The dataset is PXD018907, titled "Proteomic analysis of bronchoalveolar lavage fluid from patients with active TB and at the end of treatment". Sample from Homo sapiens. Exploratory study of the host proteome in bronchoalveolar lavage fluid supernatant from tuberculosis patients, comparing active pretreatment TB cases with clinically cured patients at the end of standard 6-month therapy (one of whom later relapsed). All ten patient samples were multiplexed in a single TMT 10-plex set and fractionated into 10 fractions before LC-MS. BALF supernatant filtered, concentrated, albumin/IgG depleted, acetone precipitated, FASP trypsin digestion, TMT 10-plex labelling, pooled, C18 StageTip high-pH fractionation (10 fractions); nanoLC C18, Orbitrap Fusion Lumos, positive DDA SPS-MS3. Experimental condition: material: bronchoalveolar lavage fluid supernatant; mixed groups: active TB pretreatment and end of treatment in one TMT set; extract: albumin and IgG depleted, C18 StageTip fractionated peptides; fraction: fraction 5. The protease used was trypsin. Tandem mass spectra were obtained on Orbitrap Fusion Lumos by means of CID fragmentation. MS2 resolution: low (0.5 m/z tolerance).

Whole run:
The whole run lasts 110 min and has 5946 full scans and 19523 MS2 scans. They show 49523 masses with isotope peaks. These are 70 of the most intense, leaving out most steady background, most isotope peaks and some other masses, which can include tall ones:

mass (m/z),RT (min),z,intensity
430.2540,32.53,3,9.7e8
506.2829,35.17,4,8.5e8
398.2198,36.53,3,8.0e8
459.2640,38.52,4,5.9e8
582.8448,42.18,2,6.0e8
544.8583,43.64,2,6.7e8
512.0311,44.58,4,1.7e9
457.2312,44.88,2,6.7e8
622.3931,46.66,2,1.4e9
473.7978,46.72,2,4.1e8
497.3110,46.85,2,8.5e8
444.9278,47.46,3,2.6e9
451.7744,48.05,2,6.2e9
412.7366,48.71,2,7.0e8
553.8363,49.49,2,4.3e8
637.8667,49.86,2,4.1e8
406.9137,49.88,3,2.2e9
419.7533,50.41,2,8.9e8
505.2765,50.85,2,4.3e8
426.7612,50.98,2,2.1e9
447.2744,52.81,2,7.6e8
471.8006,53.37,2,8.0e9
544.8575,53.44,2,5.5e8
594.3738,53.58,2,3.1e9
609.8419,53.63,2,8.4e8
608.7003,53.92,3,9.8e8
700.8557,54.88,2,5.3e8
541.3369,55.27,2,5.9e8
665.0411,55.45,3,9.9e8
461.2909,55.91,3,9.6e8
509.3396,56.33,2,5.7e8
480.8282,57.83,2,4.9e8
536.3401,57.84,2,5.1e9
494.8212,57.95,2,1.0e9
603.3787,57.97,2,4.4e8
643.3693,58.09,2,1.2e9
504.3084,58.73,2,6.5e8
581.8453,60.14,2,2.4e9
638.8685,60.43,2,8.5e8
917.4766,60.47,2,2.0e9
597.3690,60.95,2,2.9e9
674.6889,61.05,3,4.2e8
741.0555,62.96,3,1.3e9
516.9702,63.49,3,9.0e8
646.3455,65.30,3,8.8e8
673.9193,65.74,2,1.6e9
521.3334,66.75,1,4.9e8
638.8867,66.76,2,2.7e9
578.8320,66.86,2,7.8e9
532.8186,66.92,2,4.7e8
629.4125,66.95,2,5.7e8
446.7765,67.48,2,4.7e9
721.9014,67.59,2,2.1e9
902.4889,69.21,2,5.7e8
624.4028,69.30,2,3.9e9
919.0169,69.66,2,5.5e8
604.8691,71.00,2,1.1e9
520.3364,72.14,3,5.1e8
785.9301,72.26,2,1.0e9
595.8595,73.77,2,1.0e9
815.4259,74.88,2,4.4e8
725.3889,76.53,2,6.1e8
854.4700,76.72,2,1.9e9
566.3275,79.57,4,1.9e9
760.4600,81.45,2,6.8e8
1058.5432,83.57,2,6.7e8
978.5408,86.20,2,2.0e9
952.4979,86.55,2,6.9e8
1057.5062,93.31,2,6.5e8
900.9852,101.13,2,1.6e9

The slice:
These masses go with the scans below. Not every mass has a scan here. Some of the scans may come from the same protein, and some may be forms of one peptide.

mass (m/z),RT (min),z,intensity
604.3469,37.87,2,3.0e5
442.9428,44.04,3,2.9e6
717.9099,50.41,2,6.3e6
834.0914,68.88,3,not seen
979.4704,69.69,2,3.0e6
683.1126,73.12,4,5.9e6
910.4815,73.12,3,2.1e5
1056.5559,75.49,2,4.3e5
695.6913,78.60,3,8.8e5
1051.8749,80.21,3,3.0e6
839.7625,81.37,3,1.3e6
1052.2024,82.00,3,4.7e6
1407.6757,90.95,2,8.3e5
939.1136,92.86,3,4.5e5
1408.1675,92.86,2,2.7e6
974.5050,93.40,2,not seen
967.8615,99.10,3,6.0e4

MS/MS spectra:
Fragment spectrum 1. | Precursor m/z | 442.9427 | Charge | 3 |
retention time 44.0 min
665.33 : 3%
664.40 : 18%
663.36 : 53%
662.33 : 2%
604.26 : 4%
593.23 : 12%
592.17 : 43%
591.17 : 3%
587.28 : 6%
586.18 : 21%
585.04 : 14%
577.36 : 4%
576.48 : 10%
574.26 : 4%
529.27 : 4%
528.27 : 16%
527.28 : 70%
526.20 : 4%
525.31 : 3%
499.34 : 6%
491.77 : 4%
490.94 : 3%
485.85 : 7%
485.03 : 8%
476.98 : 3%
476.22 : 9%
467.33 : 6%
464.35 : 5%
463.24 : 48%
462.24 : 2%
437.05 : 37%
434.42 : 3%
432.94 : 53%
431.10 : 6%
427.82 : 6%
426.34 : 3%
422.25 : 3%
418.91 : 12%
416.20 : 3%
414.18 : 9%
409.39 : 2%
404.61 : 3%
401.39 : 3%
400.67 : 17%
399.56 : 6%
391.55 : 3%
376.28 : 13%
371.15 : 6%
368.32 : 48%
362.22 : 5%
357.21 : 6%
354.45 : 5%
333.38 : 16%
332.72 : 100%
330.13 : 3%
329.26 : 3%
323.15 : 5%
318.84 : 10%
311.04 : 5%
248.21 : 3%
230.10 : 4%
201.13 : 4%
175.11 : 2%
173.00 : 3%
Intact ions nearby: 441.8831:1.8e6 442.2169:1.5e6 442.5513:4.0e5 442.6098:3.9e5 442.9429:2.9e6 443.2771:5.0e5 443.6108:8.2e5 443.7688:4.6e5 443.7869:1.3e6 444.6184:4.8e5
Putative peptide: [TMT6plex]-IAIHAESK[TMT6plex] (secure, 99%)
Marked peaks:
665.33 : 3% (?)
664.40 : 18% (?)
663.36 : 53% (y4)
662.33 : 2% (?)
604.26 : 4% (?)
593.23 : 12% (y3 M+1)
592.17 : 43% (y3)
591.17 : 3% (?)
587.28 : 6% (?)
586.18 : 21% (?)
585.04 : 14% (?)
577.36 : 4% (?)
576.48 : 10% (?)
574.26 : 4% (y3-H2O)
529.27 : 4% (?)
528.27 : 16% (b3 M+1)
527.28 : 70% (b3)
526.20 : 4% (?)
525.31 : 3% (?)
499.34 : 6% (a3)
491.77 : 4% (?)
490.94 : 3% (?)
485.85 : 7% (?)
485.03 : 8% (?)
476.98 : 3% (?)
476.22 : 9% (b7++)
467.33 : 6% (?)
464.35 : 5% (y2 M+1)
463.24 : 48% (y2)
462.24 : 2% (?)
437.05 : 37% (p-H2O+++)
434.42 : 3% (?)
432.94 : 53% (b6++)
431.10 : 6% (?)
427.82 : 6% (?)
426.34 : 3% (?)
422.25 : 3% (?)
418.91 : 12% (?)
416.20 : 3% (?)
414.18 : 9% (b2)
409.39 : 2% (?)
404.61 : 3% (?)
401.39 : 3% (?)
400.67 : 17% (y5++)
399.56 : 6% (?)
391.55 : 3% (?)
376.28 : 13% (y1)
371.15 : 6% (?)
368.32 : 48% (b5++)
362.22 : 5% (?)
357.21 : 6% (?)
354.45 : 5% (?)
333.38 : 16% (?)
332.72 : 100% (?)
330.13 : 3% (?)
329.26 : 3% (?)
323.15 : 5% (?)
318.84 : 10% (?)
311.04 : 5% (?)
248.21 : 3% (?)
230.10 : 4% (?)
201.13 : 4% (?)
175.11 : 2% (?)
173.00 : 3% (?)

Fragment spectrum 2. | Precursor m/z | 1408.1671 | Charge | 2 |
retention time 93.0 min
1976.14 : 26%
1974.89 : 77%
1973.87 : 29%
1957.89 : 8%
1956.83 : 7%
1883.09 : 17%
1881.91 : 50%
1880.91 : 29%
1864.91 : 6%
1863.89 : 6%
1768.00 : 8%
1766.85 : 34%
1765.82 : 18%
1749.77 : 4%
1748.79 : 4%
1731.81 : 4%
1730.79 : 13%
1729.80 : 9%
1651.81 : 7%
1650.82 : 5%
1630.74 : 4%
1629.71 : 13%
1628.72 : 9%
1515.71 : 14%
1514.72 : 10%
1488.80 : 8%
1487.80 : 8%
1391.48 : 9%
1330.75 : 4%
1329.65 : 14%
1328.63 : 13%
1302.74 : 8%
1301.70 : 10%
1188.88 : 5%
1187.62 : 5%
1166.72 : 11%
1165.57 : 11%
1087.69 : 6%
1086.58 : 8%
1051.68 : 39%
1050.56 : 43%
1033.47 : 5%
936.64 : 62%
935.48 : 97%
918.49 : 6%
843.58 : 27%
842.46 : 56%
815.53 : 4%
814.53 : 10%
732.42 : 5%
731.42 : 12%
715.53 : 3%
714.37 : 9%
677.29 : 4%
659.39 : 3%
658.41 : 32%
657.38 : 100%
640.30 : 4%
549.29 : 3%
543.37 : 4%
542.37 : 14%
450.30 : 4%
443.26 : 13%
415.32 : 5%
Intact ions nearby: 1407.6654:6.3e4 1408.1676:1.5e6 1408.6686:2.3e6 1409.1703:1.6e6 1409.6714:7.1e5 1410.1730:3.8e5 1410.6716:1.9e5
Putative peptide: [TMT6plex]-NVVDGQPFTNWYDN[Deamidated]GSNQVAFGR (secure, 99%)
Marked peaks:
1976.14 : 26% (?)
1974.89 : 77% (?)
1973.87 : 29% (y17)
1957.89 : 8% (y17-NH3 M+1)
1956.83 : 7% (y17-NH3)
1883.09 : 17% (?)
1881.91 : 50% (?)
1880.91 : 29% (b14)
1864.91 : 6% (b14-NH3 M+1)
1863.89 : 6% (b14-NH3)
1768.00 : 8% (?)
1766.85 : 34% (?)
1765.82 : 18% (b13)
1749.77 : 4% (b13-NH3 M+1)
1748.79 : 4% (b13-NH3)
1731.81 : 4% (?)
1730.79 : 13% (?)
1729.80 : 9% (y15)
1651.81 : 7% (?)
1650.82 : 5% (b12)
1630.74 : 4% (?)
1629.71 : 13% (?)
1628.72 : 9% (y14)
1515.71 : 14% (?)
1514.72 : 10% (y13)
1488.80 : 8% (b11 M+1)
1487.80 : 8% (b11)
1391.48 : 9% (?)
1330.75 : 4% (?)
1329.65 : 14% (?)
1328.63 : 13% (y12)
1302.74 : 8% (b10 M+1)
1301.70 : 10% (b10)
1188.88 : 5% (?)
1187.62 : 5% (b9)
1166.72 : 11% (?)
1165.57 : 11% (y11)
1087.69 : 6% (b8 M+1)
1086.58 : 8% (b8)
1051.68 : 39% (?)
1050.56 : 43% (y10)
1033.47 : 5% (y10-NH3)
936.64 : 62% (y9 M+1)
935.48 : 97% (y9)
918.49 : 6% (y9-NH3)
843.58 : 27% (b6 M+1)
842.46 : 56% (b6)
815.53 : 4% (?)
814.53 : 10% (a6)
732.42 : 5% (?)
731.42 : 12% (?)
715.53 : 3% (b5 M+1)
714.37 : 9% (b5)
677.29 : 4% (y6)
659.39 : 3% (?)
658.41 : 32% (b4 M+1)
657.38 : 100% (b4)
640.30 : 4% (b4-NH3)
549.29 : 3% (y5)
543.37 : 4% (b3 M+1)
542.37 : 14% (b3)
450.30 : 4% (y4)
443.26 : 13% (b2)
415.32 : 5% (a2)

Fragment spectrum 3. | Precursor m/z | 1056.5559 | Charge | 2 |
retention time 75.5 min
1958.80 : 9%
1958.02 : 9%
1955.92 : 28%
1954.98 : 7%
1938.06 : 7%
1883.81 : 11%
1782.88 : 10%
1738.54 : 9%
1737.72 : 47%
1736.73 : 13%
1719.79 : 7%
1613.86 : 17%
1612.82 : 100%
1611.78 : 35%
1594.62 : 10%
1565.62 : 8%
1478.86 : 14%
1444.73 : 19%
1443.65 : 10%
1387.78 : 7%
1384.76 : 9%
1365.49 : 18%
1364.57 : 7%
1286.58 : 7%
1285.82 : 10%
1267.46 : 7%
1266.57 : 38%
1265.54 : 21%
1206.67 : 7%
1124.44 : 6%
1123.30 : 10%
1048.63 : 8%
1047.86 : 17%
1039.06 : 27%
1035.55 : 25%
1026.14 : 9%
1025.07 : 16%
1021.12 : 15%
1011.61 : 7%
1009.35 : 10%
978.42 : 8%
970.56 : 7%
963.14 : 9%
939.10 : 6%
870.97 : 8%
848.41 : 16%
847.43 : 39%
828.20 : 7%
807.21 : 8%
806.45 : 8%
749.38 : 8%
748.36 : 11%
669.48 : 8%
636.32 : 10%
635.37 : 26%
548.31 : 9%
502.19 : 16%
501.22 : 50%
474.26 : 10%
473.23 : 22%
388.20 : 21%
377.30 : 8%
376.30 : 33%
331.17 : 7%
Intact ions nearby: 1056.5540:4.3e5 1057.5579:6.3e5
Putative peptide: [TMT6plex]-TGLPAGTYC[Carbamidomethyl]DVISGDK[TMT6plex] (secure, 99%)
Marked peaks:
1958.80 : 9% (?)
1958.02 : 9% (?)
1955.92 : 28% (?)
1954.98 : 7% (?)
1938.06 : 7% (?)
1883.81 : 11% (?)
1782.88 : 10% (?)
1738.54 : 9% (?)
1737.72 : 47% (?)
1736.73 : 13% (b15)
1719.79 : 7% (b15-NH3)
1613.86 : 17% (?)
1612.82 : 100% (?)
1611.78 : 35% (y13)
1594.62 : 10% (y13-NH3)
1565.62 : 8% (?)
1478.86 : 14% (?)
1444.73 : 19% (?)
1443.65 : 10% (y11)
1387.78 : 7% (?)
1384.76 : 9% (?)
1365.49 : 18% (?)
1364.57 : 7% (b11)
1286.58 : 7% (?)
1285.82 : 10% (?)
1267.46 : 7% (?)
1266.57 : 38% (?)
1265.54 : 21% (b10)
1206.67 : 7% (?)
1124.44 : 6% (?)
1123.30 : 10% (?)
1048.63 : 8% (?)
1047.86 : 17% (?)
1039.06 : 27% (?)
1035.55 : 25% (?)
1026.14 : 9% (?)
1025.07 : 16% (?)
1021.12 : 15% (?)
1011.61 : 7% (?)
1009.35 : 10% (?)
978.42 : 8% (?)
970.56 : 7% (?)
963.14 : 9% (?)
939.10 : 6% (?)
870.97 : 8% (?)
848.41 : 16% (y6 M+1)
847.43 : 39% (y6)
828.20 : 7% (?)
807.21 : 8% (?)
806.45 : 8% (y13++)
749.38 : 8% (?)
748.36 : 11% (y5)
669.48 : 8% (b5)
636.32 : 10% (y4 M+1)
635.37 : 26% (y4)
548.31 : 9% (y3)
502.19 : 16% (b3 M+1)
501.22 : 50% (b3)
474.26 : 10% (?)
473.23 : 22% (a3 or y2-H2O)
388.20 : 21% (b2)
377.30 : 8% (y1 M+1)
376.30 : 33% (y1)
331.17 : 7% (b1)

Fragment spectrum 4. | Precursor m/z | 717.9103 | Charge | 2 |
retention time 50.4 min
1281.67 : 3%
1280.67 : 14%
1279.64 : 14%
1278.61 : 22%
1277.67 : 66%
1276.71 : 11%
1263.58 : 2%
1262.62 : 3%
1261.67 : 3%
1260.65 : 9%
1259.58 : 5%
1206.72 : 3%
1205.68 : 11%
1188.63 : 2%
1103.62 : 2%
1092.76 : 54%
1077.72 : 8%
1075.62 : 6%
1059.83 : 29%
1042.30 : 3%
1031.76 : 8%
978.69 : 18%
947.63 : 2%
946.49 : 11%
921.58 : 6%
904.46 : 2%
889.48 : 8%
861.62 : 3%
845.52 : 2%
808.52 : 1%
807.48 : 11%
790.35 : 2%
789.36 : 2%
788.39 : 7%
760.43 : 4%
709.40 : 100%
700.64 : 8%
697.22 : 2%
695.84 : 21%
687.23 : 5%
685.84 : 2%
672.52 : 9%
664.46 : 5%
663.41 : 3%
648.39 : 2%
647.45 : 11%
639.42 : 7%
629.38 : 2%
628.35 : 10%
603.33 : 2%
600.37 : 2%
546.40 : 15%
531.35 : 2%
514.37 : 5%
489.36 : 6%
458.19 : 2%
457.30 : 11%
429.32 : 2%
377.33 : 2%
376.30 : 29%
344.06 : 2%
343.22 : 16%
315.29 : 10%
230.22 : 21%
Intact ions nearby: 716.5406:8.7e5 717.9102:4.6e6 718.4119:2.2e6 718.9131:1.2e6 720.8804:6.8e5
Putative peptide: [TMT6plex]-INGNC[Carbamidomethyl]TGIK[TMT6plex] (secure, 99%)
Marked peaks:
1281.67 : 3% (?)
1280.67 : 14% (?)
1279.64 : 14% (?)
1278.61 : 22% (?)
1277.67 : 66% (?)
1276.71 : 11% (?)
1263.58 : 2% (?)
1262.62 : 3% (?)
1261.67 : 3% (?)
1260.65 : 9% (?)
1259.58 : 5% (?)
1206.72 : 3% (?)
1205.68 : 11% (?)
1188.63 : 2% (?)
1103.62 : 2% (?)
1092.76 : 54% (y8)
1077.72 : 8% (?)
1075.62 : 6% (y8-NH3)
1059.83 : 29% (?)
1042.30 : 3% (?)
1031.76 : 8% (?)
978.69 : 18% (y7)
947.63 : 2% (b7 M+1)
946.49 : 11% (b7)
921.58 : 6% (y6)
904.46 : 2% (y6-NH3)
889.48 : 8% (b6)
861.62 : 3% (?)
845.52 : 2% (?)
808.52 : 1% (y5 M+1)
807.48 : 11% (y5)
790.35 : 2% (?)
789.36 : 2% (b5 M+1)
788.39 : 7% (b5)
760.43 : 4% (a5)
709.40 : 100% (p-H2O++)
700.64 : 8% (?)
697.22 : 2% (?)
695.84 : 21% (?)
687.23 : 5% (?)
685.84 : 2% (?)
672.52 : 9% (?)
664.46 : 5% (?)
663.41 : 3% (?)
648.39 : 2% (y4 M+1)
647.45 : 11% (y4)
639.42 : 7% (?)
629.38 : 2% (?)
628.35 : 10% (b4)
603.33 : 2% (?)
600.37 : 2% (?)
546.40 : 15% (y3)
531.35 : 2% (?)
514.37 : 5% (b3)
489.36 : 6% (y2)
458.19 : 2% (b2 M+1)
457.30 : 11% (b2)
429.32 : 2% (a2)
377.33 : 2% (y1 M+1)
376.30 : 29% (y1)
344.06 : 2% (?)
343.22 : 16% (b1)
315.29 : 10% (a1)
230.22 : 21% (?)

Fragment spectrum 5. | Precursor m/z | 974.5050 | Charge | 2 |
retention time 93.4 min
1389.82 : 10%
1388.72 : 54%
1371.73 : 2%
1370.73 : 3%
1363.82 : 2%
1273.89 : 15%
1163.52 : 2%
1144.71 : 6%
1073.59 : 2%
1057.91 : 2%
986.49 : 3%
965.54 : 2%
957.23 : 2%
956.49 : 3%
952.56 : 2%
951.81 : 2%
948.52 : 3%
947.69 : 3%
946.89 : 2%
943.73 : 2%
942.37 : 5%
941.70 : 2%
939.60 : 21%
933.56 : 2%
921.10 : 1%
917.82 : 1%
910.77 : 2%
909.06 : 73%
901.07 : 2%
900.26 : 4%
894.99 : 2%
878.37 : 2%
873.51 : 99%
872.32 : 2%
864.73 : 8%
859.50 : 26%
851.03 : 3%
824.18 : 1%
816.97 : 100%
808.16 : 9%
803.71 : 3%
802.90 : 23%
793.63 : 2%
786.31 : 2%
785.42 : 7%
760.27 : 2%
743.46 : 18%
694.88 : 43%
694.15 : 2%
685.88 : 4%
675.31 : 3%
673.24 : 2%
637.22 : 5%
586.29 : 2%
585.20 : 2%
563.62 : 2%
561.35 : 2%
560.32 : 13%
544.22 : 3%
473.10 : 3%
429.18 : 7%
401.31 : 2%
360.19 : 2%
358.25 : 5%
Putative peptide: [TMT6plex]-AHFSISNSAEDPFIAI (secure, 99%)
Marked peaks:
1389.82 : 10% (b11 M+1)
1388.72 : 54% (b11)
1371.73 : 2% (?)
1370.73 : 3% (b11-H2O)
1363.82 : 2% (?)
1273.89 : 15% (b10)
1163.52 : 2% (?)
1144.71 : 6% (b9)
1073.59 : 2% (b8)
1057.91 : 2% (?)
986.49 : 3% (b7)
965.54 : 2% (?)
957.23 : 2% (?)
956.49 : 3% (?)
952.56 : 2% (?)
951.81 : 2% (?)
948.52 : 3% (?)
947.69 : 3% (?)
946.89 : 2% (?)
943.73 : 2% (?)
942.37 : 5% (?)
941.70 : 2% (?)
939.60 : 21% (?)
933.56 : 2% (?)
921.10 : 1% (?)
917.82 : 1% (?)
910.77 : 2% (?)
909.06 : 73% (b15++)
901.07 : 2% (?)
900.26 : 4% (?)
894.99 : 2% (?)
878.37 : 2% (?)
873.51 : 99% (b14++)
872.32 : 2% (?)
864.73 : 8% (b14-H2O++)
859.50 : 26% (?)
851.03 : 3% (?)
824.18 : 1% (?)
816.97 : 100% (b13++)
808.16 : 9% (b13-H2O++)
803.71 : 3% (?)
802.90 : 23% (?)
793.63 : 2% (?)
786.31 : 2% (b5 M+1)
785.42 : 7% (b5)
760.27 : 2% (?)
743.46 : 18% (b12++)
694.88 : 43% (b11++)
694.15 : 2% (?)
685.88 : 4% (?)
675.31 : 3% (y6)
673.24 : 2% (?)
637.22 : 5% (?)
586.29 : 2% (?)
585.20 : 2% (b3)
563.62 : 2% (?)
561.35 : 2% (y5 M+1)
560.32 : 13% (y5)
544.22 : 3% (?)
473.10 : 3% (?)
429.18 : 7% (?)
401.31 : 2% (?)
360.19 : 2% (?)
358.25 : 5% (?)

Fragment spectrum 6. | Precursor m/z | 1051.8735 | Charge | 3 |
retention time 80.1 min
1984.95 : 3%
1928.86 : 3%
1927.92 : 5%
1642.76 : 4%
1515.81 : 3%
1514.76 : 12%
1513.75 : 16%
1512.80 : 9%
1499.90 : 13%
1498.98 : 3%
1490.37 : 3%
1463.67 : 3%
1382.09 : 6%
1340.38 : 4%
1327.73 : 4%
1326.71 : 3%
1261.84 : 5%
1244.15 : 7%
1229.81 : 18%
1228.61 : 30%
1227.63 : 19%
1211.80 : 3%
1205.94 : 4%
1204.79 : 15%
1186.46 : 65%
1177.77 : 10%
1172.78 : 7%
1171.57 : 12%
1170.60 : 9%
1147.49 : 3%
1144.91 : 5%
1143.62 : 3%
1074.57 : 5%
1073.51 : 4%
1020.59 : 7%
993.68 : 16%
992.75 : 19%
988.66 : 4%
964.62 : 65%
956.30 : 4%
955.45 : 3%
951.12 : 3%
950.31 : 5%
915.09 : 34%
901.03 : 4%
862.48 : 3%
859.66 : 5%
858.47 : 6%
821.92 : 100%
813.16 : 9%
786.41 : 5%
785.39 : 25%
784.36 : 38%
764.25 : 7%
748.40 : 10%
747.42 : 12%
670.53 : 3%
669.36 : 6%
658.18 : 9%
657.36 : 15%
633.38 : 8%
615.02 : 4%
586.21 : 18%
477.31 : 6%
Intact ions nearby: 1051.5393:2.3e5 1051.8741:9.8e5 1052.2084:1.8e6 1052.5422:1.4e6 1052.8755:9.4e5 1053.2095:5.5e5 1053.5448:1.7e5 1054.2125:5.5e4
Putative peptide: [TMT6plex]-YFEN[Deamidated]GK[TMT6plex]DVNDWVGPPNDNGVTK[TMT6plex] (probable, 90%)
Marked peaks:
1984.95 : 3% (?)
1928.86 : 3% (?)
1927.92 : 5% (?)
1642.76 : 4% (?)
1515.81 : 3% (?)
1514.76 : 12% (?)
1513.75 : 16% (?)
1512.80 : 9% (y12)
1499.90 : 13% (?)
1498.98 : 3% (?)
1490.37 : 3% (?)
1463.67 : 3% (?)
1382.09 : 6% (?)
1340.38 : 4% (?)
1327.73 : 4% (?)
1326.71 : 3% (y11)
1261.84 : 5% (?)
1244.15 : 7% (?)
1229.81 : 18% (?)
1228.61 : 30% (?)
1227.63 : 19% (y10)
1211.80 : 3% (?)
1205.94 : 4% (?)
1204.79 : 15% (?)
1186.46 : 65% (?)
1177.77 : 10% (?)
1172.78 : 7% (?)
1171.57 : 12% (?)
1170.60 : 9% (y9)
1147.49 : 3% (?)
1144.91 : 5% (?)
1143.62 : 3% (?)
1074.57 : 5% (?)
1073.51 : 4% (y8)
1020.59 : 7% (?)
993.68 : 16% (?)
992.75 : 19% (b13++)
988.66 : 4% (?)
964.62 : 65% (?)
956.30 : 4% (?)
955.45 : 3% (?)
951.12 : 3% (?)
950.31 : 5% (?)
915.09 : 34% (?)
901.03 : 4% (?)
862.48 : 3% (y6)
859.66 : 5% (?)
858.47 : 6% (?)
821.92 : 100% (?)
813.16 : 9% (?)
786.41 : 5% (?)
785.39 : 25% (b4 M+1)
784.36 : 38% (b4)
764.25 : 7% (?)
748.40 : 10% (?)
747.42 : 12% (y5)
670.53 : 3% (b3 M+1)
669.36 : 6% (b3)
658.18 : 9% (?)
657.36 : 15% (b7++)
633.38 : 8% (y4)
615.02 : 4% (?)
586.21 : 18% (y9++)
477.31 : 6% (y2)

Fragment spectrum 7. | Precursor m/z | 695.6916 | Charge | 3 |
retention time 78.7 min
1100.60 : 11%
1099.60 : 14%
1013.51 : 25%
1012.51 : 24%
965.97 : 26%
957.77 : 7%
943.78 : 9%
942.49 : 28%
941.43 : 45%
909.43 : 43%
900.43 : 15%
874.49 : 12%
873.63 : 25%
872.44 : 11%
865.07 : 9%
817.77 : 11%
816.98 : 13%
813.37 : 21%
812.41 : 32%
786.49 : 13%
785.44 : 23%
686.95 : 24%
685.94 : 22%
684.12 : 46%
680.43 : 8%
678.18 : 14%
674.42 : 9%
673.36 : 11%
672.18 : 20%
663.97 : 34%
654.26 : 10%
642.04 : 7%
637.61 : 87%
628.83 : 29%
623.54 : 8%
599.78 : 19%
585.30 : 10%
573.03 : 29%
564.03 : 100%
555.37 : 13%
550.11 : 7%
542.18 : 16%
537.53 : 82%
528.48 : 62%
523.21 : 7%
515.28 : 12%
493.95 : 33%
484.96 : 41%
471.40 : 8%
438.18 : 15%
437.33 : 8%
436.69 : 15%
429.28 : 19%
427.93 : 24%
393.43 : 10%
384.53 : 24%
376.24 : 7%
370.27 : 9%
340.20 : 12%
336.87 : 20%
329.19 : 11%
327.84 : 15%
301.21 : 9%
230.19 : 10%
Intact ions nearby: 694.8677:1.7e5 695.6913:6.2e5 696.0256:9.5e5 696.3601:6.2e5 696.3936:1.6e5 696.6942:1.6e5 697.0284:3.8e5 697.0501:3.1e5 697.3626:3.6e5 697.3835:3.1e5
Relative to scan 5, this peptide measures about 137.06 Da heavier. Shared peaks include that scan's b3, b5, b13++, b14++ and b15++. Moved by the same mass: that scan's y6 to 812.41 (y7 here).
Putative peptide: [TMT6plex]-AHFSISNSAEDPFIAIH (secure, 99%)
Marked peaks:
1100.60 : 11% (y10 M+1)
1099.60 : 14% (y10)
1013.51 : 25% (?)
1012.51 : 24% (y9)
965.97 : 26% (b16++)
957.77 : 7% (?)
943.78 : 9% (?)
942.49 : 28% (y8 M+1)
941.43 : 45% (y8)
909.43 : 43% (b15++)
900.43 : 15% (?)
874.49 : 12% (?)
873.63 : 25% (b14++)
872.44 : 11% (b6)
865.07 : 9% (?)
817.77 : 11% (?)
816.98 : 13% (b13++)
813.37 : 21% (y7 M+1)
812.41 : 32% (y7)
786.49 : 13% (b5 M+1)
785.44 : 23% (b5)
686.95 : 24% (?)
685.94 : 22% (b11-H2O++)
684.12 : 46% (?)
680.43 : 8% (?)
678.18 : 14% (?)
674.42 : 9% (?)
673.36 : 11% (b4 M+1)
672.18 : 20% (b4)
663.97 : 34% (?)
654.26 : 10% (b4-H2O)
642.04 : 7% (y12-H2O++)
637.61 : 87% (b10++)
628.83 : 29% (?)
623.54 : 8% (?)
599.78 : 19% (?)
585.30 : 10% (b3)
573.03 : 29% (b9++)
564.03 : 100% (b9-H2O++)
555.37 : 13% (?)
550.11 : 7% (y10++)
542.18 : 16% (?)
537.53 : 82% (b8++)
528.48 : 62% (b8-H2O++)
523.21 : 7% (?)
515.28 : 12% (?)
493.95 : 33% (b7++)
484.96 : 41% (?)
471.40 : 8% (y8++)
438.18 : 15% (b2)
437.33 : 8% (?)
436.69 : 15% (b6++)
429.28 : 19% (?)
427.93 : 24% (?)
393.43 : 10% (b5++)
384.53 : 24% (?)
376.24 : 7% (?)
370.27 : 9% (?)
340.20 : 12% (y3)
336.87 : 20% (b4++)
329.19 : 11% (?)
327.84 : 15% (?)
301.21 : 9% (b1)
230.19 : 10% (?)

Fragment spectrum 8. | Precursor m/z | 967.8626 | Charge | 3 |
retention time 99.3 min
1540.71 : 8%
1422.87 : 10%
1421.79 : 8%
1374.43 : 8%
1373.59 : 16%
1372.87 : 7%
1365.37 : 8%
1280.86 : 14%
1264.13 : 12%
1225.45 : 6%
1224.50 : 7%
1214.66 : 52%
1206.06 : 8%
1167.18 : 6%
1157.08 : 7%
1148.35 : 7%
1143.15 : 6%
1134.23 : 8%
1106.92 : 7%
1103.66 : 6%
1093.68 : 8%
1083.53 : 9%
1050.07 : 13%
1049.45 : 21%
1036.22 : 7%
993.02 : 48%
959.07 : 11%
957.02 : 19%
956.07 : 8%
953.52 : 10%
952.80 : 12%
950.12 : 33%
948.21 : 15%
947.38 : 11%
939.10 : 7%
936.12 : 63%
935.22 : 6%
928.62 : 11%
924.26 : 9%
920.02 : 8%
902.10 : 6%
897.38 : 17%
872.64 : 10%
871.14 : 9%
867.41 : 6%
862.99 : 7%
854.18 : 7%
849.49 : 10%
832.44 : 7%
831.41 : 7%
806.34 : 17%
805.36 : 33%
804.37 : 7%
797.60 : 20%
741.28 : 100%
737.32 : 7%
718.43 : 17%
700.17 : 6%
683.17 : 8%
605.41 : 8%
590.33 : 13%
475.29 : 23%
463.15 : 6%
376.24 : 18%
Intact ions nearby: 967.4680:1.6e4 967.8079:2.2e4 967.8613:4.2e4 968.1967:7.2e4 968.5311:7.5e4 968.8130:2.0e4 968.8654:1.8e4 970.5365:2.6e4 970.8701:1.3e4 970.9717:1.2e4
Putative peptide: [TMT6plex]-ILNERPENAVDIFENISQDVK[TMT6plex] (secure, 99%)
Marked peaks:
1540.71 : 8% (?)
1422.87 : 10% (?)
1421.79 : 8% (y10)
1374.43 : 8% (?)
1373.59 : 16% (?)
1372.87 : 7% (?)
1365.37 : 8% (?)
1280.86 : 14% (?)
1264.13 : 12% (b20++)
1225.45 : 6% (?)
1224.50 : 7% (?)
1214.66 : 52% (?)
1206.06 : 8% (?)
1167.18 : 6% (?)
1157.08 : 7% (?)
1148.35 : 7% (?)
1143.15 : 6% (?)
1134.23 : 8% (?)
1106.92 : 7% (?)
1103.66 : 6% (?)
1093.68 : 8% (?)
1083.53 : 9% (b17-H2O++)
1050.07 : 13% (?)
1049.45 : 21% (b16++)
1036.22 : 7% (?)
993.02 : 48% (?)
959.07 : 11% (?)
957.02 : 19% (?)
956.07 : 8% (?)
953.52 : 10% (?)
952.80 : 12% (?)
950.12 : 33% (?)
948.21 : 15% (?)
947.38 : 11% (?)
939.10 : 7% (?)
936.12 : 63% (?)
935.22 : 6% (?)
928.62 : 11% (?)
924.26 : 9% (?)
920.02 : 8% (?)
902.10 : 6% (y14-H2O++)
897.38 : 17% (?)
872.64 : 10% (?)
871.14 : 9% (b13++)
867.41 : 6% (?)
862.99 : 7% (?)
854.18 : 7% (?)
849.49 : 10% (?)
832.44 : 7% (?)
831.41 : 7% (?)
806.34 : 17% (y5 M+1)
805.36 : 33% (y5)
804.37 : 7% (?)
797.60 : 20% (b12++)
741.28 : 100% (b11++)
737.32 : 7% (?)
718.43 : 17% (y4)
700.17 : 6% (?)
683.17 : 8% (b10++)
605.41 : 8% (?)
590.33 : 13% (y3)
475.29 : 23% (y2)
463.15 : 6% (?)
376.24 : 18% (y1)

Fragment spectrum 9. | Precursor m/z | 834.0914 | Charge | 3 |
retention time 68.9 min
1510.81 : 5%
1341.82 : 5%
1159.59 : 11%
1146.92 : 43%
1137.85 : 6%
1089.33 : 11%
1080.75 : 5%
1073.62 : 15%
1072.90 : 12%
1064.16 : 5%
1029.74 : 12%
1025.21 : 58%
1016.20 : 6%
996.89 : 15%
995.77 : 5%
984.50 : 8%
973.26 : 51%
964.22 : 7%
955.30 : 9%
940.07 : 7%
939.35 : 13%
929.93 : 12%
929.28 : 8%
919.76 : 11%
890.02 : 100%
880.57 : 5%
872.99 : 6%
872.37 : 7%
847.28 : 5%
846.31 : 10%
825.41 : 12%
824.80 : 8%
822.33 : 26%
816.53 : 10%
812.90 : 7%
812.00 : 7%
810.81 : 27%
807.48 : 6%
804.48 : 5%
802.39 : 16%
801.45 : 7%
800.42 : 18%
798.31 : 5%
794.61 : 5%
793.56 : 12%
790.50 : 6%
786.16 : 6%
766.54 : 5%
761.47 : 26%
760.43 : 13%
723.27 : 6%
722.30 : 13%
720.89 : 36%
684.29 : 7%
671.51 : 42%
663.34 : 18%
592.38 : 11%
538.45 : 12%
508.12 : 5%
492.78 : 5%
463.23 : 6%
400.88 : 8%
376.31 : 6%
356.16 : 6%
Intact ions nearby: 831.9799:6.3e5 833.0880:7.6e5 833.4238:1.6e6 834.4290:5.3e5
Relative to scan 1, this peptide measures about 1173.45 Da heavier. The peaks in common include scan 1's y1, y2, y3, y4 and y5++. Shifted by that mass, divided by the ion's charge: that scan's b5++ to 955.30 (b18++ here).
Putative peptide: AHFSISNSAEDPFIAIHAESK[TMT6plex] (secure, 99%)
Marked peaks:
1510.81 : 5% (?)
1341.82 : 5% (y10)
1159.59 : 11% (b11)
1146.92 : 43% (y19++)
1137.85 : 6% (?)
1089.33 : 11% (?)
1080.75 : 5% (?)
1073.62 : 15% (?)
1072.90 : 12% (y18++)
1064.16 : 5% (y18-H2O++)
1029.74 : 12% (y17++)
1025.21 : 58% (?)
1016.20 : 6% (?)
996.89 : 15% (?)
995.77 : 5% (?)
984.50 : 8% (y7)
973.26 : 51% (y16++)
964.22 : 7% (?)
955.30 : 9% (b18++)
940.07 : 7% (?)
939.35 : 13% (?)
929.93 : 12% (y15++)
929.28 : 8% (?)
919.76 : 11% (b17++)
890.02 : 100% (?)
880.57 : 5% (?)
872.99 : 6% (?)
872.37 : 7% (y14++)
847.28 : 5% (?)
846.31 : 10% (?)
825.41 : 12% (?)
824.80 : 8% (?)
822.33 : 26% (?)
816.53 : 10% (?)
812.90 : 7% (?)
812.00 : 7% (?)
810.81 : 27% (y20+++)
807.48 : 6% (?)
804.48 : 5% (?)
802.39 : 16% (?)
801.45 : 7% (y5 M+1)
800.42 : 18% (y5)
798.31 : 5% (?)
794.61 : 5% (?)
793.56 : 12% (y12++)
790.50 : 6% (?)
786.16 : 6% (?)
766.54 : 5% (?)
761.47 : 26% (?)
760.43 : 13% (?)
723.27 : 6% (?)
722.30 : 13% (?)
720.89 : 36% (?)
684.29 : 7% (?)
671.51 : 42% (y10++)
663.34 : 18% (y4)
592.38 : 11% (y3)
538.45 : 12% (?)
508.12 : 5% (?)
492.78 : 5% (y7++)
463.23 : 6% (y2)
400.88 : 8% (y5++)
376.31 : 6% (y1)
356.16 : 6% (b3)

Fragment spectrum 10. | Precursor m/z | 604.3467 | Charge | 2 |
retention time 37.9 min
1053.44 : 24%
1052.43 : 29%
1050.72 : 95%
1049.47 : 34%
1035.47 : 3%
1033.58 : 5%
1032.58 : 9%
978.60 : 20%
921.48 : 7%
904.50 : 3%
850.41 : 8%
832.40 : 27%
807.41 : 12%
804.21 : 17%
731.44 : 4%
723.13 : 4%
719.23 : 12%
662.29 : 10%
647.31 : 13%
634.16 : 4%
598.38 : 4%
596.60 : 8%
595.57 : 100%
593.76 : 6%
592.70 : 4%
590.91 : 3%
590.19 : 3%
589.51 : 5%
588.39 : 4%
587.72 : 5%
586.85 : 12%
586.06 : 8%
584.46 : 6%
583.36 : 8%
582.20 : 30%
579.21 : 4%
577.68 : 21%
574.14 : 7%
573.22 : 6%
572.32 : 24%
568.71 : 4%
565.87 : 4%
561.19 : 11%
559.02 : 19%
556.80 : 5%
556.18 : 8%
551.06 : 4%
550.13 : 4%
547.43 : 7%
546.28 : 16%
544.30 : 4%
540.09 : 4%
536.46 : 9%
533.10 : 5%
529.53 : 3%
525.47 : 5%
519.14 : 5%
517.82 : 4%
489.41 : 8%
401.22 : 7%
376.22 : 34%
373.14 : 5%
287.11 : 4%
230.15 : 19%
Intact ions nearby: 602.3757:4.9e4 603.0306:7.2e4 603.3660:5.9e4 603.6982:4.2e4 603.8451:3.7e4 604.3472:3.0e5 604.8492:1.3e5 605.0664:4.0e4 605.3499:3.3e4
Relative to scan 4, the neutral mass is about 227.13 Da lighter. The peaks in common include scan 4's y1, y2, y3, y4, y5 and y6. Moved by the same mass: that scan's b3 to 287.11 (b1 here), b4 to 401.22 (b2 here), b5 to 561.19 (b3 here), b6 to 662.29 (b4 here), b7 to 719.23 (b5 here).
Putative peptide: [TMT6plex]-GNC[Carbamidomethyl]TGIK[TMT6plex] (secure, 99%)
Marked peaks:
1053.44 : 24% (?)
1052.43 : 29% (?)
1050.72 : 95% (?)
1049.47 : 34% (?)
1035.47 : 3% (?)
1033.58 : 5% (?)
1032.58 : 9% (?)
978.60 : 20% (?)
921.48 : 7% (y6)
904.50 : 3% (y6-NH3)
850.41 : 8% (?)
832.40 : 27% (b6)
807.41 : 12% (y5)
804.21 : 17% (?)
731.44 : 4% (?)
723.13 : 4% (?)
719.23 : 12% (b5)
662.29 : 10% (b4)
647.31 : 13% (y4)
634.16 : 4% (?)
598.38 : 4% (?)
596.60 : 8% (?)
595.57 : 100% (p-H2O++)
593.76 : 6% (?)
592.70 : 4% (?)
590.91 : 3% (?)
590.19 : 3% (?)
589.51 : 5% (?)
588.39 : 4% (?)
587.72 : 5% (?)
586.85 : 12% (?)
586.06 : 8% (?)
584.46 : 6% (?)
583.36 : 8% (?)
582.20 : 30% (?)
579.21 : 4% (?)
577.68 : 21% (?)
574.14 : 7% (?)
573.22 : 6% (?)
572.32 : 24% (?)
568.71 : 4% (?)
565.87 : 4% (?)
561.19 : 11% (b3)
559.02 : 19% (?)
556.80 : 5% (?)
556.18 : 8% (?)
551.06 : 4% (?)
550.13 : 4% (?)
547.43 : 7% (y3 M+1)
546.28 : 16% (y3)
544.30 : 4% (b3-NH3)
540.09 : 4% (?)
536.46 : 9% (?)
533.10 : 5% (?)
529.53 : 3% (?)
525.47 : 5% (?)
519.14 : 5% (?)
517.82 : 4% (?)
489.41 : 8% (y2)
401.22 : 7% (b2)
376.22 : 34% (y1)
373.14 : 5% (a2)
287.11 : 4% (b1)
230.15 : 19% (?)

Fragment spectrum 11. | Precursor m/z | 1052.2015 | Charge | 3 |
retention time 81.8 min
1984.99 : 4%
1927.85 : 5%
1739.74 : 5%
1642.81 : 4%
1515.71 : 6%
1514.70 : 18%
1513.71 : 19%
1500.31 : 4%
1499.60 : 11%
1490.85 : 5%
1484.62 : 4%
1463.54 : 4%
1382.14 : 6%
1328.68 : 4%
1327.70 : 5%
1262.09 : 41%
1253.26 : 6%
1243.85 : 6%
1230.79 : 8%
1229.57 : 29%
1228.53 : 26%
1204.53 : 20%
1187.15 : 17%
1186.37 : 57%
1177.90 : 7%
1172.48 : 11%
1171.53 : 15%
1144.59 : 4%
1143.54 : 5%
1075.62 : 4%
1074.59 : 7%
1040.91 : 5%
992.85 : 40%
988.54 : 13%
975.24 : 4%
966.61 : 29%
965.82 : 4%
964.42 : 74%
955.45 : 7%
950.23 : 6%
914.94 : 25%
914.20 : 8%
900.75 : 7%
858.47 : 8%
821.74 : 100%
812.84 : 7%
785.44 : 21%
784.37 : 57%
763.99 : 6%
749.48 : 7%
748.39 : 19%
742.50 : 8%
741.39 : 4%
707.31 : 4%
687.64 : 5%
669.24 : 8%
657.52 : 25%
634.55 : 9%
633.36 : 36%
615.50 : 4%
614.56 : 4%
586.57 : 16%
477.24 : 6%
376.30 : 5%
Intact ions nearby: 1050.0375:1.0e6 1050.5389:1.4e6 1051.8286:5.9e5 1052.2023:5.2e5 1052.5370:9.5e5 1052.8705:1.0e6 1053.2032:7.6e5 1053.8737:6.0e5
Compared with scan 6, this peptide measures about 0.98 Da heavier. Recurring here: that scan's b3, b4, b7++, b13++, y2, y4 and y9++.
Putative peptide: [TMT6plex]-YFEN[Deamidated]GK[TMT6plex]DVNDWVGPPNDN[Deamidated]GVTK[TMT6plex] (secure, 98%)
Marked peaks:
1984.99 : 4% (?)
1927.85 : 5% (?)
1739.74 : 5% (?)
1642.81 : 4% (?)
1515.71 : 6% (?)
1514.70 : 18% (y12 M+1)
1513.71 : 19% (y12)
1500.31 : 4% (?)
1499.60 : 11% (?)
1490.85 : 5% (?)
1484.62 : 4% (?)
1463.54 : 4% (?)
1382.14 : 6% (?)
1328.68 : 4% (y11 M+1)
1327.70 : 5% (y11)
1262.09 : 41% (b18++)
1253.26 : 6% (?)
1243.85 : 6% (y19++)
1230.79 : 8% (?)
1229.57 : 29% (?)
1228.53 : 26% (y10)
1204.53 : 20% (b17++)
1187.15 : 17% (?)
1186.37 : 57% (y18++)
1177.90 : 7% (?)
1172.48 : 11% (y9 M+1)
1171.53 : 15% (y9)
1144.59 : 4% (?)
1143.54 : 5% (?)
1075.62 : 4% (y8 M+1)
1074.59 : 7% (y8)
1040.91 : 5% (b14++)
992.85 : 40% (b13++)
988.54 : 13% (?)
975.24 : 4% (?)
966.61 : 29% (?)
965.82 : 4% (?)
964.42 : 74% (b12++)
955.45 : 7% (?)
950.23 : 6% (?)
914.94 : 25% (b11++)
914.20 : 8% (?)
900.75 : 7% (?)
858.47 : 8% (?)
821.74 : 100% (b10++)
812.84 : 7% (?)
785.44 : 21% (b4 M+1)
784.37 : 57% (b4)
763.99 : 6% (b9++)
749.48 : 7% (y5 M+1)
748.39 : 19% (y5)
742.50 : 8% (?)
741.39 : 4% (?)
707.31 : 4% (?)
687.64 : 5% (?)
669.24 : 8% (b3)
657.52 : 25% (b7++)
634.55 : 9% (y4 M+1)
633.36 : 36% (y4)
615.50 : 4% (?)
614.56 : 4% (?)
586.57 : 16% (y9++)
477.24 : 6% (y2)
376.30 : 5% (y1)

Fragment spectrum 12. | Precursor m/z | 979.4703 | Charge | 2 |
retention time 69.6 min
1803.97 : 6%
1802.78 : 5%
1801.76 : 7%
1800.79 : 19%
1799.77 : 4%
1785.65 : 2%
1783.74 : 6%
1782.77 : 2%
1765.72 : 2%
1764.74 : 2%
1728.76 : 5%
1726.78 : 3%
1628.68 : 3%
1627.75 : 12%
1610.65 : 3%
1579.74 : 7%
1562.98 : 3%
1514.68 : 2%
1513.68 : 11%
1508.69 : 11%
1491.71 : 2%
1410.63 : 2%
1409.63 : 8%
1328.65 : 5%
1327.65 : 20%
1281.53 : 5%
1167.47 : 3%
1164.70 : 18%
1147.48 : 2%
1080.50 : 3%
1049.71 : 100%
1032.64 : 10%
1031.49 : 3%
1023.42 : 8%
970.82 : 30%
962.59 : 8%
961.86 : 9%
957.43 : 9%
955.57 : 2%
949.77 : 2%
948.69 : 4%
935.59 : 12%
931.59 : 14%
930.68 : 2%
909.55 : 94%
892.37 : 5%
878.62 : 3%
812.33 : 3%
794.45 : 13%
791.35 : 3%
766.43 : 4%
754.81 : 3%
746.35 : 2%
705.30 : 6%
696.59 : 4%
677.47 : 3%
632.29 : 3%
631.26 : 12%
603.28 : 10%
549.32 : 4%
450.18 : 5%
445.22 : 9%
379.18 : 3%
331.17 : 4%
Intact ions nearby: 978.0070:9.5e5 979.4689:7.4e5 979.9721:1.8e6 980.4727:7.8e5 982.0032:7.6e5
Against scan 2, this peptide measures about 857.39 Da lighter. Recurring here: scan 2's y4, y5, y6 and y9. Shifted by that mass: scan 2's b14 to 1023.42 (b6 here).
Putative peptide: [TMT6plex]-TNWYDNGSNQVAFGR (secure, 99%)
Marked peaks:
1803.97 : 6% (?)
1802.78 : 5% (?)
1801.76 : 7% (?)
1800.79 : 19% (?)
1799.77 : 4% (?)
1785.65 : 2% (?)
1783.74 : 6% (b14)
1782.77 : 2% (?)
1765.72 : 2% (b14-H2O)
1764.74 : 2% (?)
1728.76 : 5% (?)
1726.78 : 3% (b13)
1628.68 : 3% (y14 M+1)
1627.75 : 12% (y14)
1610.65 : 3% (y14-NH3)
1579.74 : 7% (b12)
1562.98 : 3% (?)
1514.68 : 2% (y13 M+1)
1513.68 : 11% (y13)
1508.69 : 11% (b11)
1491.71 : 2% (b11-NH3)
1410.63 : 2% (b10 M+1)
1409.63 : 8% (b10)
1328.65 : 5% (y12 M+1)
1327.65 : 20% (y12)
1281.53 : 5% (b9)
1167.47 : 3% (b8)
1164.70 : 18% (y11)
1147.48 : 2% (y11-NH3)
1080.50 : 3% (b7)
1049.71 : 100% (y10)
1032.64 : 10% (?)
1031.49 : 3% (y10-H2O)
1023.42 : 8% (b6)
970.82 : 30% (p-H2O++)
962.59 : 8% (?)
961.86 : 9% (?)
957.43 : 9% (?)
955.57 : 2% (?)
949.77 : 2% (?)
948.69 : 4% (?)
935.59 : 12% (y9)
931.59 : 14% (?)
930.68 : 2% (?)
909.55 : 94% (b5)
892.37 : 5% (b5-NH3)
878.62 : 3% (?)
812.33 : 3% (?)
794.45 : 13% (b4)
791.35 : 3% (y7)
766.43 : 4% (a4)
754.81 : 3% (?)
746.35 : 2% (?)
705.30 : 6% (?)
696.59 : 4% (?)
677.47 : 3% (y6)
632.29 : 3% (b3 M+1)
631.26 : 12% (b3)
603.28 : 10% (a3)
549.32 : 4% (y5)
450.18 : 5% (y4)
445.22 : 9% (b2)
379.18 : 3% (y3)
331.17 : 4% (b1)

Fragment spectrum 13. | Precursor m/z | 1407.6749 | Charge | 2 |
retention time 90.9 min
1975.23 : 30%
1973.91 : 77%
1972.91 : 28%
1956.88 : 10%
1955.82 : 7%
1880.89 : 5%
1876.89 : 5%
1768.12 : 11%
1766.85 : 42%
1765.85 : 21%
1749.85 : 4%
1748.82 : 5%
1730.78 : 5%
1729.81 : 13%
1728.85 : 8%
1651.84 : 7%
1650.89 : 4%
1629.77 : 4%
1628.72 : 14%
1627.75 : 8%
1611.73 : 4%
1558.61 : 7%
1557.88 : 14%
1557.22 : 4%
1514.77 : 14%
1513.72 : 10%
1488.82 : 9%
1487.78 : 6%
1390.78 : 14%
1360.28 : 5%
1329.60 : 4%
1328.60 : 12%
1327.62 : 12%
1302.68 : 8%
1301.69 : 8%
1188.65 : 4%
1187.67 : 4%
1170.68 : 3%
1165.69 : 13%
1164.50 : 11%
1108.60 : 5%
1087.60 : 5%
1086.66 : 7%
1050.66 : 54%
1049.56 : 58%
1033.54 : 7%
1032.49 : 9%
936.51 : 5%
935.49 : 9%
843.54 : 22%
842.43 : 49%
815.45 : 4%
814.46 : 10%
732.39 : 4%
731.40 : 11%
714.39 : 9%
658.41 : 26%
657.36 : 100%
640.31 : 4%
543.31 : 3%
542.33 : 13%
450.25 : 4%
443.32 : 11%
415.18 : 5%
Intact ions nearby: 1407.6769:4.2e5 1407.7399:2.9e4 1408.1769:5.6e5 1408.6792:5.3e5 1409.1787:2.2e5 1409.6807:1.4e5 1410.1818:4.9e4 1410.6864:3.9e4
Compared with scan 2, this peptide measures about 0.98 Da lighter. Shared peaks include that scan's b8, b9, b10, b11, b12, b13, y4 and y9.
Putative peptide: [TMT6plex]-NVVDGQPFTNWYDNGSNQVAFGR (secure, 99%)
Marked peaks:
1975.23 : 30% (?)
1973.91 : 77% (?)
1972.91 : 28% (y17)
1956.88 : 10% (y17-NH3 M+1)
1955.82 : 7% (y17-NH3)
1880.89 : 5% (?)
1876.89 : 5% (?)
1768.12 : 11% (?)
1766.85 : 42% (?)
1765.85 : 21% (b13)
1749.85 : 4% (b13-NH3 M+1)
1748.82 : 5% (b13-NH3)
1730.78 : 5% (?)
1729.81 : 13% (?)
1728.85 : 8% (y15)
1651.84 : 7% (?)
1650.89 : 4% (b12)
1629.77 : 4% (?)
1628.72 : 14% (?)
1627.75 : 8% (y14)
1611.73 : 4% (?)
1558.61 : 7% (?)
1557.88 : 14% (?)
1557.22 : 4% (?)
1514.77 : 14% (?)
1513.72 : 10% (y13)
1488.82 : 9% (?)
1487.78 : 6% (b11)
1390.78 : 14% (?)
1360.28 : 5% (?)
1329.60 : 4% (?)
1328.60 : 12% (y12 M+1)
1327.62 : 12% (y12)
1302.68 : 8% (b10 M+1)
1301.69 : 8% (b10)
1188.65 : 4% (b9 M+1)
1187.67 : 4% (b9)
1170.68 : 3% (b9-NH3)
1165.69 : 13% (?)
1164.50 : 11% (y11)
1108.60 : 5% (?)
1087.60 : 5% (b8 M+1)
1086.66 : 7% (b8)
1050.66 : 54% (?)
1049.56 : 58% (y10)
1033.54 : 7% (y10-NH3 M+1)
1032.49 : 9% (y10-NH3)
936.51 : 5% (y9 M+1)
935.49 : 9% (y9)
843.54 : 22% (b6 M+1)
842.43 : 49% (b6)
815.45 : 4% (?)
814.46 : 10% (a6 or y14++)
732.39 : 4% (?)
731.40 : 11% (?)
714.39 : 9% (b5)
658.41 : 26% (b4 M+1)
657.36 : 100% (b4)
640.31 : 4% (b4-NH3)
543.31 : 3% (b3 M+1)
542.33 : 13% (b3)
450.25 : 4% (y4)
443.32 : 11% (b2)
415.18 : 5% (a2)

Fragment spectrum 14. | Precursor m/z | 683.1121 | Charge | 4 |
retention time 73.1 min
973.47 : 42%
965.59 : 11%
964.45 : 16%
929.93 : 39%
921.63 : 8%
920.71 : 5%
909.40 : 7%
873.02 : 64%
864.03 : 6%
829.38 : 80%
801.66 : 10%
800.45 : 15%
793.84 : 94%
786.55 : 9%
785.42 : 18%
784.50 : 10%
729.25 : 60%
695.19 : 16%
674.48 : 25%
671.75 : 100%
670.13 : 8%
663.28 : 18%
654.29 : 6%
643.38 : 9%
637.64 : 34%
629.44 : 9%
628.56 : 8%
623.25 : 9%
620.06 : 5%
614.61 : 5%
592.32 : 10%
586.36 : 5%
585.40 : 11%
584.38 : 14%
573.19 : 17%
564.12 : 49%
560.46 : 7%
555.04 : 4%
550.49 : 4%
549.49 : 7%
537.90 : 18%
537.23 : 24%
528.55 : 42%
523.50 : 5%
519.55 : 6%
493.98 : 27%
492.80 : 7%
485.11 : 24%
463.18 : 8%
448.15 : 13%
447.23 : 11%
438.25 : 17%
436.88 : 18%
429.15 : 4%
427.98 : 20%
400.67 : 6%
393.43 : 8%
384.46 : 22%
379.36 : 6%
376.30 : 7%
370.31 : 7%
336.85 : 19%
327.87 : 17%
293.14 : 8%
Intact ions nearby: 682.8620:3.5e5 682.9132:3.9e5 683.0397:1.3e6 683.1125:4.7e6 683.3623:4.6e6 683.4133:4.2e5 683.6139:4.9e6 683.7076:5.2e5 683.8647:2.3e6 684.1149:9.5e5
Relative to scan 9, this peptide measures about 229.17 Da heavier. The peaks in common include scan 9's y4, y5, y5++, y7++, y10++, y12++, y15++ and y16++.
Putative peptide: [TMT6plex]-AHFSISNSAEDPFIAIHAESK[TMT6plex] (secure, 99%)
Marked peaks:
973.47 : 42% (y16++)
965.59 : 11% (?)
964.45 : 16% (?)
929.93 : 39% (y15++)
921.63 : 8% (?)
920.71 : 5% (?)
909.40 : 7% (?)
873.02 : 64% (?)
864.03 : 6% (?)
829.38 : 80% (y13++)
801.66 : 10% (?)
800.45 : 15% (y5)
793.84 : 94% (y12++)
786.55 : 9% (b5 M+1)
785.42 : 18% (b5)
784.50 : 10% (?)
729.25 : 60% (y11++)
695.19 : 16% (b11++)
674.48 : 25% (?)
671.75 : 100% (y10++)
670.13 : 8% (?)
663.28 : 18% (y4)
654.29 : 6% (b4-H2O)
643.38 : 9% (?)
637.64 : 34% (b10++)
629.44 : 9% (?)
628.56 : 8% (?)
623.25 : 9% (?)
620.06 : 5% (?)
614.61 : 5% (?)
592.32 : 10% (y3)
586.36 : 5% (?)
585.40 : 11% (?)
584.38 : 14% (?)
573.19 : 17% (?)
564.12 : 49% (?)
560.46 : 7% (?)
555.04 : 4% (?)
550.49 : 4% (?)
549.49 : 7% (y8++)
537.90 : 18% (?)
537.23 : 24% (b8++)
528.55 : 42% (?)
523.50 : 5% (?)
519.55 : 6% (?)
493.98 : 27% (b7++)
492.80 : 7% (y7++)
485.11 : 24% (?)
463.18 : 8% (y2)
448.15 : 13% (?)
447.23 : 11% (?)
438.25 : 17% (b2)
436.88 : 18% (b6++)
429.15 : 4% (?)
427.98 : 20% (?)
400.67 : 6% (y5++)
393.43 : 8% (b5++)
384.46 : 22% (?)
379.36 : 6% (?)
376.30 : 7% (y1)
370.31 : 7% (?)
336.85 : 19% (b4++)
327.87 : 17% (?)
293.14 : 8% (b3++)

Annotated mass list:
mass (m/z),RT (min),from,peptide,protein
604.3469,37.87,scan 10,[TMT6plex]-GNC[Carbamidomethyl]TGIK[TMT6plex],AMY1A (or a close relative)
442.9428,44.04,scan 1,[TMT6plex]-IAIHAESK[TMT6plex],AMY1A (or a close relative)
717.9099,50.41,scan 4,[TMT6plex]-INGNC[Carbamidomethyl]TGIK[TMT6plex],AMY1A (or a close relative)
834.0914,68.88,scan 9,AHFSISNSAEDPFIAIHAESK[TMT6plex],AMY1A (or a close relative)
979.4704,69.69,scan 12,[TMT6plex]-TNWYDNGSNQVAFGR,AMY1A (or a close relative)
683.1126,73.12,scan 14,[TMT6plex]-AHFSISNSAEDPFIAIHAESK[TMT6plex],AMY1A (or a close relative)
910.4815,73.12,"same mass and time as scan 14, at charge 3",[TMT6plex]-AHFSISNSAEDPFIAIHAESK[TMT6plex],AMY1A (or a close relative)
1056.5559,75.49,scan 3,[TMT6plex]-TGLPAGTYC[Carbamidomethyl]DVISGDK[TMT6plex],AMY1A (or a close relative)
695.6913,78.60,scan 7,[TMT6plex]-AHFSISNSAEDPFIAIH,AMY1A (or a close relative)
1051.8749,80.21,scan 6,[TMT6plex]-YFEN[Deamidated]GK[TMT6plex]DVNDWVGPPNDNGVTK[TMT6plex],AMY1A
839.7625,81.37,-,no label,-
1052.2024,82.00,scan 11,[TMT6plex]-YFEN[Deamidated]GK[TMT6plex]DVNDWVGPPNDN[Deamidated]GVTK[TMT6plex],AMY1A
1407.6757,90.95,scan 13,[TMT6plex]-NVVDGQPFTNWYDNGSNQVAFGR,AMY1A (or a close relative)
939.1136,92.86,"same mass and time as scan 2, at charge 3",[TMT6plex]-NVVDGQPFTNWYDN[Deamidated]GSNQVAFGR,AMY1A (or a close relative)
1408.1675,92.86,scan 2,[TMT6plex]-NVVDGQPFTNWYDN[Deamidated]GSNQVAFGR,AMY1A (or a close relative)
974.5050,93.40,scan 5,[TMT6plex]-AHFSISNSAEDPFIAI,AMY1A (or a close relative)
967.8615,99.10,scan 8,[TMT6plex]-ILNERPENAVDIFENISQDVK[TMT6plex],RSPH4A

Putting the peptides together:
- Scans 1, 2, 3, 4, 5, 6, 7, 9, 10, 11, 12, 13 and 14: 10 peptides of Alpha-amylase 1A (AMY1A, P0DUB6). These scans cover residues 362-383, 414-436, 457-481 and 490-510 of its 511 residues. 9 of the peptides could also come from a close relative.